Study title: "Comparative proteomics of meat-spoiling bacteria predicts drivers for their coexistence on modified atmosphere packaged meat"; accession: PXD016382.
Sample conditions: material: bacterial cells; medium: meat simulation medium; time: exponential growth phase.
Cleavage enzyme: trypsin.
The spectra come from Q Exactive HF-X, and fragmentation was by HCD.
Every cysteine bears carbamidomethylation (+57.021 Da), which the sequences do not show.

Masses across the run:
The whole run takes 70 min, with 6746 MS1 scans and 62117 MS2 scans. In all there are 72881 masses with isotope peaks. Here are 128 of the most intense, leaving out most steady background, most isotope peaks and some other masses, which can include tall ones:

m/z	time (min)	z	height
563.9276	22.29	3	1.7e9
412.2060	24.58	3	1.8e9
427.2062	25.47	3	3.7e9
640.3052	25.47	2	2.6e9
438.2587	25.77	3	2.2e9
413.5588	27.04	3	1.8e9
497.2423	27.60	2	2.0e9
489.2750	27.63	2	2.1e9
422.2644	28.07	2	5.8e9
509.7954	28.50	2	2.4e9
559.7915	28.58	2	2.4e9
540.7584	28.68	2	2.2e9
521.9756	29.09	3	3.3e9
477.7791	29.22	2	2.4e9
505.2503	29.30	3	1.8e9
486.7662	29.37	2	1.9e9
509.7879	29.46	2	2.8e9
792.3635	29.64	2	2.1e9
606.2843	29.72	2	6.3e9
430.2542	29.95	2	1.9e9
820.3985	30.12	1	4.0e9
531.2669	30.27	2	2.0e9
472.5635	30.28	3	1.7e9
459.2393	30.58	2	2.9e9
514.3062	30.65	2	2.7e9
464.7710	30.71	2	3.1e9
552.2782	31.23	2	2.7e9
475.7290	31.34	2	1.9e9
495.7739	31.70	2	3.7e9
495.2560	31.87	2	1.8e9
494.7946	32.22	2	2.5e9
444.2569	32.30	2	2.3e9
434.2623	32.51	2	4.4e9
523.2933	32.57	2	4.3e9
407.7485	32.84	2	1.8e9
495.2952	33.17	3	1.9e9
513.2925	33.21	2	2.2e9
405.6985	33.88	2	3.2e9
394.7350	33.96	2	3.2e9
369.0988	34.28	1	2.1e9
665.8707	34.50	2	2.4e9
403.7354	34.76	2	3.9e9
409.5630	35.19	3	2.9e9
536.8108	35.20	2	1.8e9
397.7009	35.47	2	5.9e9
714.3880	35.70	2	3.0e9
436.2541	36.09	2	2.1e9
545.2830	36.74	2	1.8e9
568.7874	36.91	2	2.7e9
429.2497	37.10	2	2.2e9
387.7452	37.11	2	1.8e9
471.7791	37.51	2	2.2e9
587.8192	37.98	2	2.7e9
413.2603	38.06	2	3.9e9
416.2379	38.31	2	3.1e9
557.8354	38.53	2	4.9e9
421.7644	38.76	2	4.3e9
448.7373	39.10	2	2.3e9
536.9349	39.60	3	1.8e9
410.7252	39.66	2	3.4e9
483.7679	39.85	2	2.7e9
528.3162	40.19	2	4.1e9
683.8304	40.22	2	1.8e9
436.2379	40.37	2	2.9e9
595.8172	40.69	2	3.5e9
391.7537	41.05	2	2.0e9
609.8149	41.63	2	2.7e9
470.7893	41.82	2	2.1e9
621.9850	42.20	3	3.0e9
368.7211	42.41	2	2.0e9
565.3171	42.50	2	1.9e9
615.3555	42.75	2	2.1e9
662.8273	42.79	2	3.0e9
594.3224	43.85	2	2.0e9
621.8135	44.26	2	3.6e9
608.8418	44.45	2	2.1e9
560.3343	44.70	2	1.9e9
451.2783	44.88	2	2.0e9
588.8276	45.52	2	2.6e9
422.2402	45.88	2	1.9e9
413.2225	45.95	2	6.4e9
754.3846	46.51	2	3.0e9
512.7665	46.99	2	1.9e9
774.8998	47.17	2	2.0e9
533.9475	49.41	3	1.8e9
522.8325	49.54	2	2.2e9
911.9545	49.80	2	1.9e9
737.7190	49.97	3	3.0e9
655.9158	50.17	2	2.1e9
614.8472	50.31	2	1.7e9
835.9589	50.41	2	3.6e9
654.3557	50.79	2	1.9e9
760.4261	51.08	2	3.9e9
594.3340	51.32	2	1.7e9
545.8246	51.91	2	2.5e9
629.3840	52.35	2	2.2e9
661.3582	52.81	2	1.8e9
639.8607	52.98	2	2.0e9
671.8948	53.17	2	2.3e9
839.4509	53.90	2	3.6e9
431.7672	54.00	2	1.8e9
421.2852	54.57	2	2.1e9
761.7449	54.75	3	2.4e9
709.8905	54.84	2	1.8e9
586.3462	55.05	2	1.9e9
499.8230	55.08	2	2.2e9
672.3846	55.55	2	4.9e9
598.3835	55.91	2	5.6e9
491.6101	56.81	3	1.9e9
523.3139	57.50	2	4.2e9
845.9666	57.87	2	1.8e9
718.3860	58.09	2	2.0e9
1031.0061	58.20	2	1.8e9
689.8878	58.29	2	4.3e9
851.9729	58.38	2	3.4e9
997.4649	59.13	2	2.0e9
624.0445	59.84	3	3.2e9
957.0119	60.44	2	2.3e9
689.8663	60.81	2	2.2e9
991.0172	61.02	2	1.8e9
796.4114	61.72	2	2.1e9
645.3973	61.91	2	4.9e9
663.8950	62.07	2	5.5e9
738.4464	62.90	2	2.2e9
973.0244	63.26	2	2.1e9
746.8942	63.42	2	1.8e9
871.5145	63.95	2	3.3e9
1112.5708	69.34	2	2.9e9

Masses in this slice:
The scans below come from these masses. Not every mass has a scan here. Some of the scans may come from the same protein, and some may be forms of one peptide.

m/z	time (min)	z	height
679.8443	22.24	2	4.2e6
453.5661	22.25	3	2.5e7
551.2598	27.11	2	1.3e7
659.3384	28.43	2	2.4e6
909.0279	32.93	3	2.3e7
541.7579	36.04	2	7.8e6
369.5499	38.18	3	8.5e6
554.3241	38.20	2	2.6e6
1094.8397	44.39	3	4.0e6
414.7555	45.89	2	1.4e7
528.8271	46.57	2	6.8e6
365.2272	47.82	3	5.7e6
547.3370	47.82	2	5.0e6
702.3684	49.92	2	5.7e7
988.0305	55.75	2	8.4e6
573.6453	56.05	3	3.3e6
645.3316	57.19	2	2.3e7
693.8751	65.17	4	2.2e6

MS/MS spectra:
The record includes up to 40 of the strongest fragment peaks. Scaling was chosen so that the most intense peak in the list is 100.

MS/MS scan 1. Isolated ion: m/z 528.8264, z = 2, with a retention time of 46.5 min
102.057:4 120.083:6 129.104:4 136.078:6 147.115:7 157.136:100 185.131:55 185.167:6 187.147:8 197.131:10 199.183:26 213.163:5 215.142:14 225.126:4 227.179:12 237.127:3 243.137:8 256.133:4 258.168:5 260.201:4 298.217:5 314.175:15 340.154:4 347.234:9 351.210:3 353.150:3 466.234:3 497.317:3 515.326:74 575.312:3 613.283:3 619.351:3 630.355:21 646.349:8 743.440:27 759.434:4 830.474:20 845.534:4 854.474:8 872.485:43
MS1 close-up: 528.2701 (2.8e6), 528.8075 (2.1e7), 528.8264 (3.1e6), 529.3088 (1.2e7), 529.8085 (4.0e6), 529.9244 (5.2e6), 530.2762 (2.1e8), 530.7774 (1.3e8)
Putative peptide: LIAIAAEVEK
Reliability: 0.99
Source protein: Sodium/hydrogen exchanger family protein (CKN69_06910, A0A5F0MFK5)
Identified fragments: imm(E) = 102.057, y1-H2O+ = 129.104, y1+ = 147.115, a2+ = 199.183, b2+ = 227.179, b3+ = 298.217, y5+ = 575.312, y6+ = 646.349, y7+ = 759.434, y8+ = 830.474
Likely interfering peptide: ALEIDPASIK, 2+, precursor 528.81. Ions: b2+ = 185.131, y2+ = 260.201, b3+ = 314.175, y3+ = 347.234, y5+ = 515.326, y6+ = 630.355, y7+ = 743.440, y8+ = 872.485

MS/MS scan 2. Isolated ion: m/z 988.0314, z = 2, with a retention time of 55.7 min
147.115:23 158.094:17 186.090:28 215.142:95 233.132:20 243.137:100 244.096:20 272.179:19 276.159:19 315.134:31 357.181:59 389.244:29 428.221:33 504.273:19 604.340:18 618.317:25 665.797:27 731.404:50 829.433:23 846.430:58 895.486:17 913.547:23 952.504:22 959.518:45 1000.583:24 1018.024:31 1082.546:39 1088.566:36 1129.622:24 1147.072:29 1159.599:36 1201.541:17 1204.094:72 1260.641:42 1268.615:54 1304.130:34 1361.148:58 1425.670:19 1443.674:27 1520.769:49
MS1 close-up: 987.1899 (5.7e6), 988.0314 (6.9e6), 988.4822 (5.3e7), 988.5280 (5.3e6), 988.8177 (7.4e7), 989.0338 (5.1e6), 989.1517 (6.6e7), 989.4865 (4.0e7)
Putative peptide: WLQGM[Oxidation]TLESPVISADALK
Reliability: 0.90
Source protein: D-alanine--D-alanine ligase (ddl, A0A5F0MGW6)
Identified fragments: y1+ = 147.115, a2+ = 272.179, y6+ = 604.340, y16-H2O++ = 829.433, b7+ = 846.430, y9+ = 913.547, y10+ = 1000.583, y11+ = 1129.622

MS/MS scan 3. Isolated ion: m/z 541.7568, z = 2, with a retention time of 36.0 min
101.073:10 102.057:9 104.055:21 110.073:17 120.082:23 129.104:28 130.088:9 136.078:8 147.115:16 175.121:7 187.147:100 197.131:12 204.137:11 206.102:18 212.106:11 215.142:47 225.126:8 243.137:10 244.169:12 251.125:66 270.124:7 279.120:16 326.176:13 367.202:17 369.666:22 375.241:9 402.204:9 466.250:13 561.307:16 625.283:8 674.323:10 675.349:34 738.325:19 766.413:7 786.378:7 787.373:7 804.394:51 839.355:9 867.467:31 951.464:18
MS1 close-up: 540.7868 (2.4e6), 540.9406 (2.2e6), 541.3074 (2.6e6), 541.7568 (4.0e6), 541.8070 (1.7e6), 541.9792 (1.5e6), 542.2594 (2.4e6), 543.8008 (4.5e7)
Putative peptide: MFENGEISR
Reliability: 0.99
Source protein: Sodium/hydrogen exchanger family protein (CKN69_06910, A0A5F0MFK5)
Identified fragments: imm(E) = 102.057, imm(M) = 104.055, imm(F) = 120.082, y1+ = 175.121, a2+ = 251.125, b2+ = 279.120, y3+ = 375.241, y5+ = 561.307, y6+ = 675.349, y7-H2O+ = 786.378, y7-NH3+ = 787.373, y7+ = 804.394, y8+ = 951.464

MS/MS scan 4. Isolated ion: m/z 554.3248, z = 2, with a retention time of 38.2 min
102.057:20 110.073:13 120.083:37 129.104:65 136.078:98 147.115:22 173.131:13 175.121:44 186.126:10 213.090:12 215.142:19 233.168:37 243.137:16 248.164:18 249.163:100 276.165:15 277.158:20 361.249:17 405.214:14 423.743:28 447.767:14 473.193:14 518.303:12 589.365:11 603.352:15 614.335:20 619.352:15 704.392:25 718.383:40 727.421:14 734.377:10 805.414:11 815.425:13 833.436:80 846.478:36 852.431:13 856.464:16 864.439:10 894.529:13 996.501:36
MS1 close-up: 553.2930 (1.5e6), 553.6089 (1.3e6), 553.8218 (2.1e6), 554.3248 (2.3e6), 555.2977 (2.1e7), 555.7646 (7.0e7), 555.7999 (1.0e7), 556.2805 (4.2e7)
Putative peptide: FLKDEVSIR isolated at M+1
Reliability: 0.99
Source protein: Sodium/hydrogen exchanger family protein (CKN69_06910, A0A5F0MFK5)
Identified fragments: imm(E) = 102.057, imm(F) = 120.083, y1+ = 175.121, a2+ = 233.168, y7++ = 423.743, y5+ = 603.352, y6+ = 718.383, y7+ = 846.478

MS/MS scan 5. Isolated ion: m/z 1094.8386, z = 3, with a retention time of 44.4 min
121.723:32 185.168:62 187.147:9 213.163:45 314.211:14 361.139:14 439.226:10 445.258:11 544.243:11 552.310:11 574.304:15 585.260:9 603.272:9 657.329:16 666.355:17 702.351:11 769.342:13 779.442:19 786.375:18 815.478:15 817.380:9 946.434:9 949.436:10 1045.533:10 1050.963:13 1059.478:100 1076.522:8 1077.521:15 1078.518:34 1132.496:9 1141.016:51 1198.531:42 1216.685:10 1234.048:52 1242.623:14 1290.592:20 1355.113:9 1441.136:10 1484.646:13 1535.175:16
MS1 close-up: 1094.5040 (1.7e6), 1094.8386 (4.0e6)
Putative peptide: LVTSGDELADYPEEESDNSADDDLKEAQAR
Reliability: 0.60
Source protein: Sodium/hydrogen exchanger family protein (CKN69_06910, A0A5F0MFK5), if the peptide is right
Identified fragments: a2+ = 185.168, b2+ = 213.163, b3+ = 314.211, internal TSGD = 361.139, y4+ = 445.258, y5+ = 574.304, b7+ = 702.351, y7+ = 815.478, y9+ = 1045.533, y19-H2O++ = 1050.963, y20-H2O++ = 1132.496, b25++ = 1355.113

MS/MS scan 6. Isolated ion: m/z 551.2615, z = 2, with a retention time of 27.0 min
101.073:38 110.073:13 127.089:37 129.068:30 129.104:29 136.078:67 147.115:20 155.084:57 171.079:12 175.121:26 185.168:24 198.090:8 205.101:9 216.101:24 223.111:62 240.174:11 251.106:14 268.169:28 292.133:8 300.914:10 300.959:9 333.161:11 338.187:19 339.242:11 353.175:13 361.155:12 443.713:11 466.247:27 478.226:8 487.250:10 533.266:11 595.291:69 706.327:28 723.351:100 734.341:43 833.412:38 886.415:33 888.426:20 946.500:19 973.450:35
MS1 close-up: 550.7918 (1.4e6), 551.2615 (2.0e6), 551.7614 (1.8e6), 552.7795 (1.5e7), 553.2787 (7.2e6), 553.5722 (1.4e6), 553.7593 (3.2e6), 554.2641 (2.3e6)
Putative peptide: GASYQEQYR
Reliability: 0.99
Source protein: Sodium/hydrogen exchanger family protein (CKN69_06910, A0A5F0MFK5)
Identified fragments: a2+ = 101.073, b2+ = 129.068, imm(Y) = 136.078, y1+ = 175.121, b3-H2O+ = 198.090, b3+ = 216.101, internal SY-CO = 223.111, internal SY = 251.106, internal YQ = 292.133, y2+ = 338.187, y5-H2O++ = 353.175, b4-H2O+ = 361.155, y6++ = 443.713, y3+ = 466.247, y7-H2O++ = 478.226, y4+ = 595.291, y5-NH3+ = 706.327, y5+ = 723.351, y6+ = 886.415, y7+ = 973.450
Likely interfering peptide: GPLVEQNSEK, 2+, precursor 550.79. Ions: y1+ = 147.115, b2+ = 155.084, b3+ = 268.169, y6+ = 734.341, y7+ = 833.412, y8+ = 946.500

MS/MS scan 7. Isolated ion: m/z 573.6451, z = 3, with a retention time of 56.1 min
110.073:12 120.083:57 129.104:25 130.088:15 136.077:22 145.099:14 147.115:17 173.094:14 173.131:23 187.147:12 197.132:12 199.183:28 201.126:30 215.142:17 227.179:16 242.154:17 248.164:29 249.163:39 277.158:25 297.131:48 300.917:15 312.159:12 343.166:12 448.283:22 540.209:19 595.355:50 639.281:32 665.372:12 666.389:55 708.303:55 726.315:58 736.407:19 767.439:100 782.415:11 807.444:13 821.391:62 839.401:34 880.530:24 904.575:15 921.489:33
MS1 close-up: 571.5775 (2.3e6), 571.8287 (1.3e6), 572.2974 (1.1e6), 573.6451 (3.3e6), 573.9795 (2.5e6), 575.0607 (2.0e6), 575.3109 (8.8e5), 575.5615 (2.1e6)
Putative peptide: SAEHDVSILTAFSITK
Reliability: 0.99
Source protein: D-alanine--D-alanine ligase (ddl, A0A5F0MGW6)
Identified fragments: imm(H) = 110.073, imm(F) = 120.083, y1-H2O+ = 129.104, y1-NH3+ = 130.088, internal TA-CO = 145.099, y1+ = 147.115, internal TA = 173.094, internal SI-CO = 173.131, internal LT-CO = 187.147, internal LT-H2O = 197.132, internal IL-CO = 199.183, internal SI = 201.126, internal LT = 215.142, internal IL = 227.179, y2+ = 248.164, y4+ = 448.283, b5+ = 540.209, y5+ = 595.355, b6+ = 639.281, y6+ = 666.389, b7-H2O+ = 708.303, b7+ = 726.315, y7+ = 767.439, y15-H2O++ = 807.444, b8-H2O+ = 821.391, b8+ = 839.401, y8+ = 880.530

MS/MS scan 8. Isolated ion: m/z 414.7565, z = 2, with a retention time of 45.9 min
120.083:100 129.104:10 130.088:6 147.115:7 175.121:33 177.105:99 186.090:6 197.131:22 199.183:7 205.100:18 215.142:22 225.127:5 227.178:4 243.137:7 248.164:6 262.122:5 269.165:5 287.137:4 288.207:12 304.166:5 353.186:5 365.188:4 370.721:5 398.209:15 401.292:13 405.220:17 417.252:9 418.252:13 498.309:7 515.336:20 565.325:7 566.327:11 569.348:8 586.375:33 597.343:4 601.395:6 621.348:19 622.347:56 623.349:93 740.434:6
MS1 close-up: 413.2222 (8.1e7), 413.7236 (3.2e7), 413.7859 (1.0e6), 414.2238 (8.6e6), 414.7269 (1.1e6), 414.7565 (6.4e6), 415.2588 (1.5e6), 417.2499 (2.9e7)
Putative peptide: ELANLLR
Reliability: 0.98
Source protein: Sodium/hydrogen exchanger family protein (CKN69_06910, A0A5F0MFK5)
Identified fragments: y1+ = 175.121, a2+ = 215.142, b2-H2O+ = 225.127, b2+ = 243.137, y2+ = 288.207, y3+ = 401.292, y4-NH3+ = 498.309, y4+ = 515.336, y5-NH3+ = 569.348, y5+ = 586.375

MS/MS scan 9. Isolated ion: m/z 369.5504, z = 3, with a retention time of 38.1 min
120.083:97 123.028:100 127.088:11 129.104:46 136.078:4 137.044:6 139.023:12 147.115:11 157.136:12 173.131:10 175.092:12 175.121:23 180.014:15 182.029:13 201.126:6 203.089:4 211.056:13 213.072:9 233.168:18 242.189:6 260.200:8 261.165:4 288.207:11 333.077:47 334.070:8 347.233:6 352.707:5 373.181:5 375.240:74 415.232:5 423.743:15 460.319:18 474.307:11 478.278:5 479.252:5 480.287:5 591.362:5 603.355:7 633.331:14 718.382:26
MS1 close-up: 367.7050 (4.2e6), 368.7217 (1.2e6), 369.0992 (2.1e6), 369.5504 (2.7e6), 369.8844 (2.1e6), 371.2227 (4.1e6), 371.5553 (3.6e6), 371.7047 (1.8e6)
Putative peptide: FLKDEVSIR
Reliability: 0.99
Source protein: Sodium/hydrogen exchanger family protein (CKN69_06910, A0A5F0MFK5)
Identified fragments: imm(F) = 120.083, internal SI-CO = 173.131, y1+ = 175.121, internal SI = 201.126, a2+ = 233.168, internal LK = 242.189, b2+ = 261.165, y2+ = 288.207, y3+ = 375.240, y7-NH3++ = 415.232, y7++ = 423.743, y4+ = 474.307, y8++ = 480.287, y5+ = 603.355, b5+ = 633.331, y6+ = 718.382

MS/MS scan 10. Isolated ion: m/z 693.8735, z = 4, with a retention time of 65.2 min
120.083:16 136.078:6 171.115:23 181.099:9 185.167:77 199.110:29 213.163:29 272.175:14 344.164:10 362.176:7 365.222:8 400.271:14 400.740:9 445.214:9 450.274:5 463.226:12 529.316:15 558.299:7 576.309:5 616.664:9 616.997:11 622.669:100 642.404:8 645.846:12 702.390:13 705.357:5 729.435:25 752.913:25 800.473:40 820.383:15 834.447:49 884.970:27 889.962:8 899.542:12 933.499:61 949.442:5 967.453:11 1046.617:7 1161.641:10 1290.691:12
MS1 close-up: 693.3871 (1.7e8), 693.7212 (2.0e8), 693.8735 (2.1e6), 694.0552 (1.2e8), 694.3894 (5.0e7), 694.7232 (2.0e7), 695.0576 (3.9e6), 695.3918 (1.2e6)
Putative peptide: unidentified

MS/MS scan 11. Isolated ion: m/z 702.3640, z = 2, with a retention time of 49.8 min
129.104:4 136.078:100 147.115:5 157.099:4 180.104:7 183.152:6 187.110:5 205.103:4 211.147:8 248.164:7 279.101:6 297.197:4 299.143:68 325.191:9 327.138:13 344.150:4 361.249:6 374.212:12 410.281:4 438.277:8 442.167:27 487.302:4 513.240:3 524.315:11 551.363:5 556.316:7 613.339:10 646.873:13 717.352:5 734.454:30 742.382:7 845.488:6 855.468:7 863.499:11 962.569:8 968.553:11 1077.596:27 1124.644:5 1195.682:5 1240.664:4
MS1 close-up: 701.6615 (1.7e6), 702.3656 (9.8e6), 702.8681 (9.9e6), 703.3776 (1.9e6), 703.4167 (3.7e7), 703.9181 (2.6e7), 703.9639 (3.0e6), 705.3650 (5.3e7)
Putative peptide: YYDVEPIYITK
Reliability: 0.90
Source protein: D-alanine--D-alanine ligase (ddl, A0A5F0MGW6)
Identified fragments: y1-H2O+ = 129.104, imm(Y) = 136.078, y1+ = 147.115, internal PI-CO = 183.152, internal PI = 211.147, y2+ = 248.164, internal YD = 279.101, a2+ = 299.143, b2+ = 327.138, internal DVE = 344.150, y3+ = 361.249, internal PIY = 374.212, b3+ = 442.167, internal PIYI = 487.302, y4+ = 524.315, y6+ = 734.454, y7-H2O+ = 845.488, y7+ = 863.499, y8+ = 962.569, y9+ = 1077.596, y10+ = 1240.664

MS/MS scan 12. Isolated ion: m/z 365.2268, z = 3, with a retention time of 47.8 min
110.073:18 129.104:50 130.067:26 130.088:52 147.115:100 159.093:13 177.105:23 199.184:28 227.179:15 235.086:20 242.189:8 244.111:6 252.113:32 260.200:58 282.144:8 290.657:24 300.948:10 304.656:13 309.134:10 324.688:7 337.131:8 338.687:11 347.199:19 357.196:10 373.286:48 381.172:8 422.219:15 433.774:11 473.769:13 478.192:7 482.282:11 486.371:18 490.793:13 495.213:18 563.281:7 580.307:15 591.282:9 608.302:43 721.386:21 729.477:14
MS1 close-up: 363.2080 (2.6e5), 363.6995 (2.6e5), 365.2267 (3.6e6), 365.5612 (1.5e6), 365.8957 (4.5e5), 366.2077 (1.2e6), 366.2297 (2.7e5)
Putative peptide: LNHGWILLK
Reliability: 0.99
Source protein: Sodium/hydrogen exchanger family protein (CKN69_06910, A0A5F0MFK5)
Identified fragments: imm(H) = 110.073, y1-H2O+ = 129.104, y1-NH3+ = 130.088, y1+ = 147.115, imm(W) = 159.093, internal IL-CO = 199.184, internal IL = 227.179, y2-H2O+ = 242.189, internal GW = 244.111, internal NH = 252.113, y2+ = 260.200, b5++ = 304.656, internal NHG = 309.134, internal GWI = 357.196, y3+ = 373.286, internal HGW = 381.172, b4+ = 422.219, y7++ = 433.774, y8-NH3++ = 482.282, y4+ = 486.371, y8++ = 490.793, internal NHGW = 495.213, a5+ = 580.307, b5+ = 608.302, b6+ = 721.386, y6+ = 729.477

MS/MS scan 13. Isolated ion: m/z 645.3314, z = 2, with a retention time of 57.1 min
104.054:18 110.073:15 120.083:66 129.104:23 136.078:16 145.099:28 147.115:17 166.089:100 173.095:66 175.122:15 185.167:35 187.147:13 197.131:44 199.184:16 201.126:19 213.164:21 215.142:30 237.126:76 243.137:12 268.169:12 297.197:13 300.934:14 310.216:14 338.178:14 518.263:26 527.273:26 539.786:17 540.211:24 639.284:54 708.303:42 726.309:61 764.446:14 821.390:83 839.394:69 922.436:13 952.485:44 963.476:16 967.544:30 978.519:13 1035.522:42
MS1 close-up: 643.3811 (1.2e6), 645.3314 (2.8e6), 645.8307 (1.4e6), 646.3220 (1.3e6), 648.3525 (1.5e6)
Against scan 7, the neutral mass is about 429.27 Da lighter. Recurring here: that scan's b5+, b6+, b7+ and b8+. Shifted by that mass: that scan's y5+ to 166.089 (y1+ here), y6+ to 237.126 (y2+ here), y7+ to 338.178 (y3+ here).
Putative peptide: SAEHDVSILTAF
Reliability: 0.99
Source protein: D-alanine--D-alanine ligase (ddl, A0A5F0MGW6)
Identified fragments: imm(H) = 110.073, imm(F) = 120.083, internal TA-CO = 145.099, y1+ = 166.089, internal TA = 173.095, internal LT-CO = 187.147, internal LT-H2O = 197.131, internal SI = 201.126, internal LT = 215.142, y2+ = 237.126, y3+ = 338.178, b10-H2O++ = 518.263, b10++ = 527.273, b5+ = 540.211, b6+ = 639.284, b7-H2O+ = 708.303, b7+ = 726.309, b8-H2O+ = 821.390, b8+ = 839.394, b9+ = 952.485, b10-H2O+ = 1035.522

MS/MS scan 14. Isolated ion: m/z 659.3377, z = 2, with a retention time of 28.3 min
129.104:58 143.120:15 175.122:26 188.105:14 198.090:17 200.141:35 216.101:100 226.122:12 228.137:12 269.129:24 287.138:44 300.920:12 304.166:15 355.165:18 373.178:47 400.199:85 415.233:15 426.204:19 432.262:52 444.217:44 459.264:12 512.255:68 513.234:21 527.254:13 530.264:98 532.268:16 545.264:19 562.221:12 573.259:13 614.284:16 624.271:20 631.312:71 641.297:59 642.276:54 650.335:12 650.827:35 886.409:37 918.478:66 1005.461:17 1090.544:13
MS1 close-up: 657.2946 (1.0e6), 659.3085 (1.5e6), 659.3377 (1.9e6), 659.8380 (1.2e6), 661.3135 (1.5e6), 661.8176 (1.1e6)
Putative peptide: RQN[Deamidated]GLNSDIGSR
Reliability: 0.50
Source protein: Sodium/hydrogen exchanger family protein (CKN69_06910, A0A5F0MFK5), if the peptide is right
Identified fragments: y1+ = 175.122, internal SDIG = 373.178, b3+ = 400.199, y4-NH3+ = 415.233, y4+ = 432.262, y5-NH3+ = 530.264, p-H2O++ = 650.335, p-NH3++ = 650.827, b8+ = 886.409, y9+ = 918.478

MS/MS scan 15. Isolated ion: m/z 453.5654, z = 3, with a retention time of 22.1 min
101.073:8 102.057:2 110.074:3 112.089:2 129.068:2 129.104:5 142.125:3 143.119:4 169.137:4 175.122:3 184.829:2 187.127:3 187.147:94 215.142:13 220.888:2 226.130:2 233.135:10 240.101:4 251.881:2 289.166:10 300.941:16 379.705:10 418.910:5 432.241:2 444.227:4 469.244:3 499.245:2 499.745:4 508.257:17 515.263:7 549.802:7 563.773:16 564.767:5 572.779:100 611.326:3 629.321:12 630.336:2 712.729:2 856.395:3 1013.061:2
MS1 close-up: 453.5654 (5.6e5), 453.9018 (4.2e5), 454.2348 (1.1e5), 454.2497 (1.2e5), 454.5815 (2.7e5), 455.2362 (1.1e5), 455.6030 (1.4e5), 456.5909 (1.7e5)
Putative peptide: TIEQESRPENR
Reliability: 0.99
Source protein: Sodium/hydrogen exchanger family protein (CKN69_06910, A0A5F0MFK5)
Identified fragments: imm(Q) = 101.073, imm(E) = 102.057, imm(R-NH3) = 112.089, y1+ = 175.122, a2+ = 187.147, b2+ = 215.142, y2+ = 289.166, y6++ = 379.705, y7++ = 444.227, y8-NH3++ = 499.745, y8++ = 508.257, y4+ = 515.263, y9-H2O++ = 563.773, y9++ = 572.779, y10++ = 629.321

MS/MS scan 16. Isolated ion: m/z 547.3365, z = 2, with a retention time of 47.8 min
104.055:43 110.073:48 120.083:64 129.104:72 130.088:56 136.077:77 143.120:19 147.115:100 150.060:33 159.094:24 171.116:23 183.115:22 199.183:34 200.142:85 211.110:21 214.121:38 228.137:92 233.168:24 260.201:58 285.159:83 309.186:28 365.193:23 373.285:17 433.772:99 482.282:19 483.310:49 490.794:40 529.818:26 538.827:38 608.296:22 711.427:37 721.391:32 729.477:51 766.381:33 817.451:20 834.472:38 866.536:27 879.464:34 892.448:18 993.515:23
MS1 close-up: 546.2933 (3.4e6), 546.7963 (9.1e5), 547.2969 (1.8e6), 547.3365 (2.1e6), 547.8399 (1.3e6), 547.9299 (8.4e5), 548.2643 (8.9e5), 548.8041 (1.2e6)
Same neutral mass as scan 12, in a different charge state and at about the same time. Recurring here: scan 12's b5+, b6+, y1+, y2+, y3+, y6+, y7++ and y8++.
Putative peptide: LNHGWILLK
Reliability: 0.99
Source protein: Sodium/hydrogen exchanger family protein (CKN69_06910, A0A5F0MFK5)
Identified fragments: imm(H) = 110.073, y1-H2O+ = 129.104, y1-NH3+ = 130.088, y1+ = 147.115, imm(W) = 159.094, a2+ = 200.142, b2-NH3+ = 211.110, b2+ = 228.137, y2+ = 260.201, y3+ = 373.285, y7++ = 433.772, y8-NH3++ = 482.282, y8++ = 490.794, p-NH3++ = 538.827, b5+ = 608.296, b6+ = 721.391, y6+ = 729.477, b7-NH3+ = 817.451, b7+ = 834.472, y7+ = 866.536

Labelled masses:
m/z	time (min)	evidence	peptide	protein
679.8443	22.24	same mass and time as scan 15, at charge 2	TIEQESRPENR	Sodium/hydrogen exchanger family protein (A0A5F0MFK5)
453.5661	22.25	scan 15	TIEQESRPENR	Sodium/hydrogen exchanger family protein (A0A5F0MFK5)
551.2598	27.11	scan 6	GASYQEQYR	Sodium/hydrogen exchanger family protein (A0A5F0MFK5)
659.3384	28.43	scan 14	RQN[Deamidated]GLNSDIGSR (uncertain)	Sodium/hydrogen exchanger family protein (A0A5F0MFK5), if the peptide is right
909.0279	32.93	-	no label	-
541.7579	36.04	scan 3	MFENGEISR	Sodium/hydrogen exchanger family protein (A0A5F0MFK5)
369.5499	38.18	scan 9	FLKDEVSIR	Sodium/hydrogen exchanger family protein (A0A5F0MFK5)
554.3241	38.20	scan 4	FLKDEVSIR isolated at M+1	Sodium/hydrogen exchanger family protein (A0A5F0MFK5)
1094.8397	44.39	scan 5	LVTSGDELADYPEEESDNSADDDLKEAQAR (uncertain)	Sodium/hydrogen exchanger family protein (A0A5F0MFK5), if the peptide is right
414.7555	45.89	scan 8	ELANLLR	Sodium/hydrogen exchanger family protein (A0A5F0MFK5)
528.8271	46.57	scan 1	LIAIAAEVEK	Sodium/hydrogen exchanger family protein (A0A5F0MFK5)
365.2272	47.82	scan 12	LNHGWILLK	Sodium/hydrogen exchanger family protein (A0A5F0MFK5)
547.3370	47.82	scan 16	LNHGWILLK	Sodium/hydrogen exchanger family protein (A0A5F0MFK5)
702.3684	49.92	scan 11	YYDVEPIYITK	ddl
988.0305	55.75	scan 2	WLQGM[Oxidation]TLESPVISADALK	ddl
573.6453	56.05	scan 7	SAEHDVSILTAFSITK	ddl
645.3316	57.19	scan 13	SAEHDVSILTAF	ddl
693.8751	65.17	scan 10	no label	-

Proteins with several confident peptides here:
- Scans 1, 3, 4, 6, 8, 9, 12, 15 and 16: 7 peptides of Sodium/hydrogen exchanger family protein (CKN69_06910, A0A5F0MFK5). These scans cover residues 463-473, 503-521, 558-566, 582-590 and 673-688 of its 705 residues. Scans 5 and 14 may belong here too.
- Scans 2, 7, 11 and 13: 4 peptides of D-alanine--D-alanine ligase (ddl, A0A5F0MGW6). These scans cover residues 11-26, 32-42 and 46-63 of its 363 residues.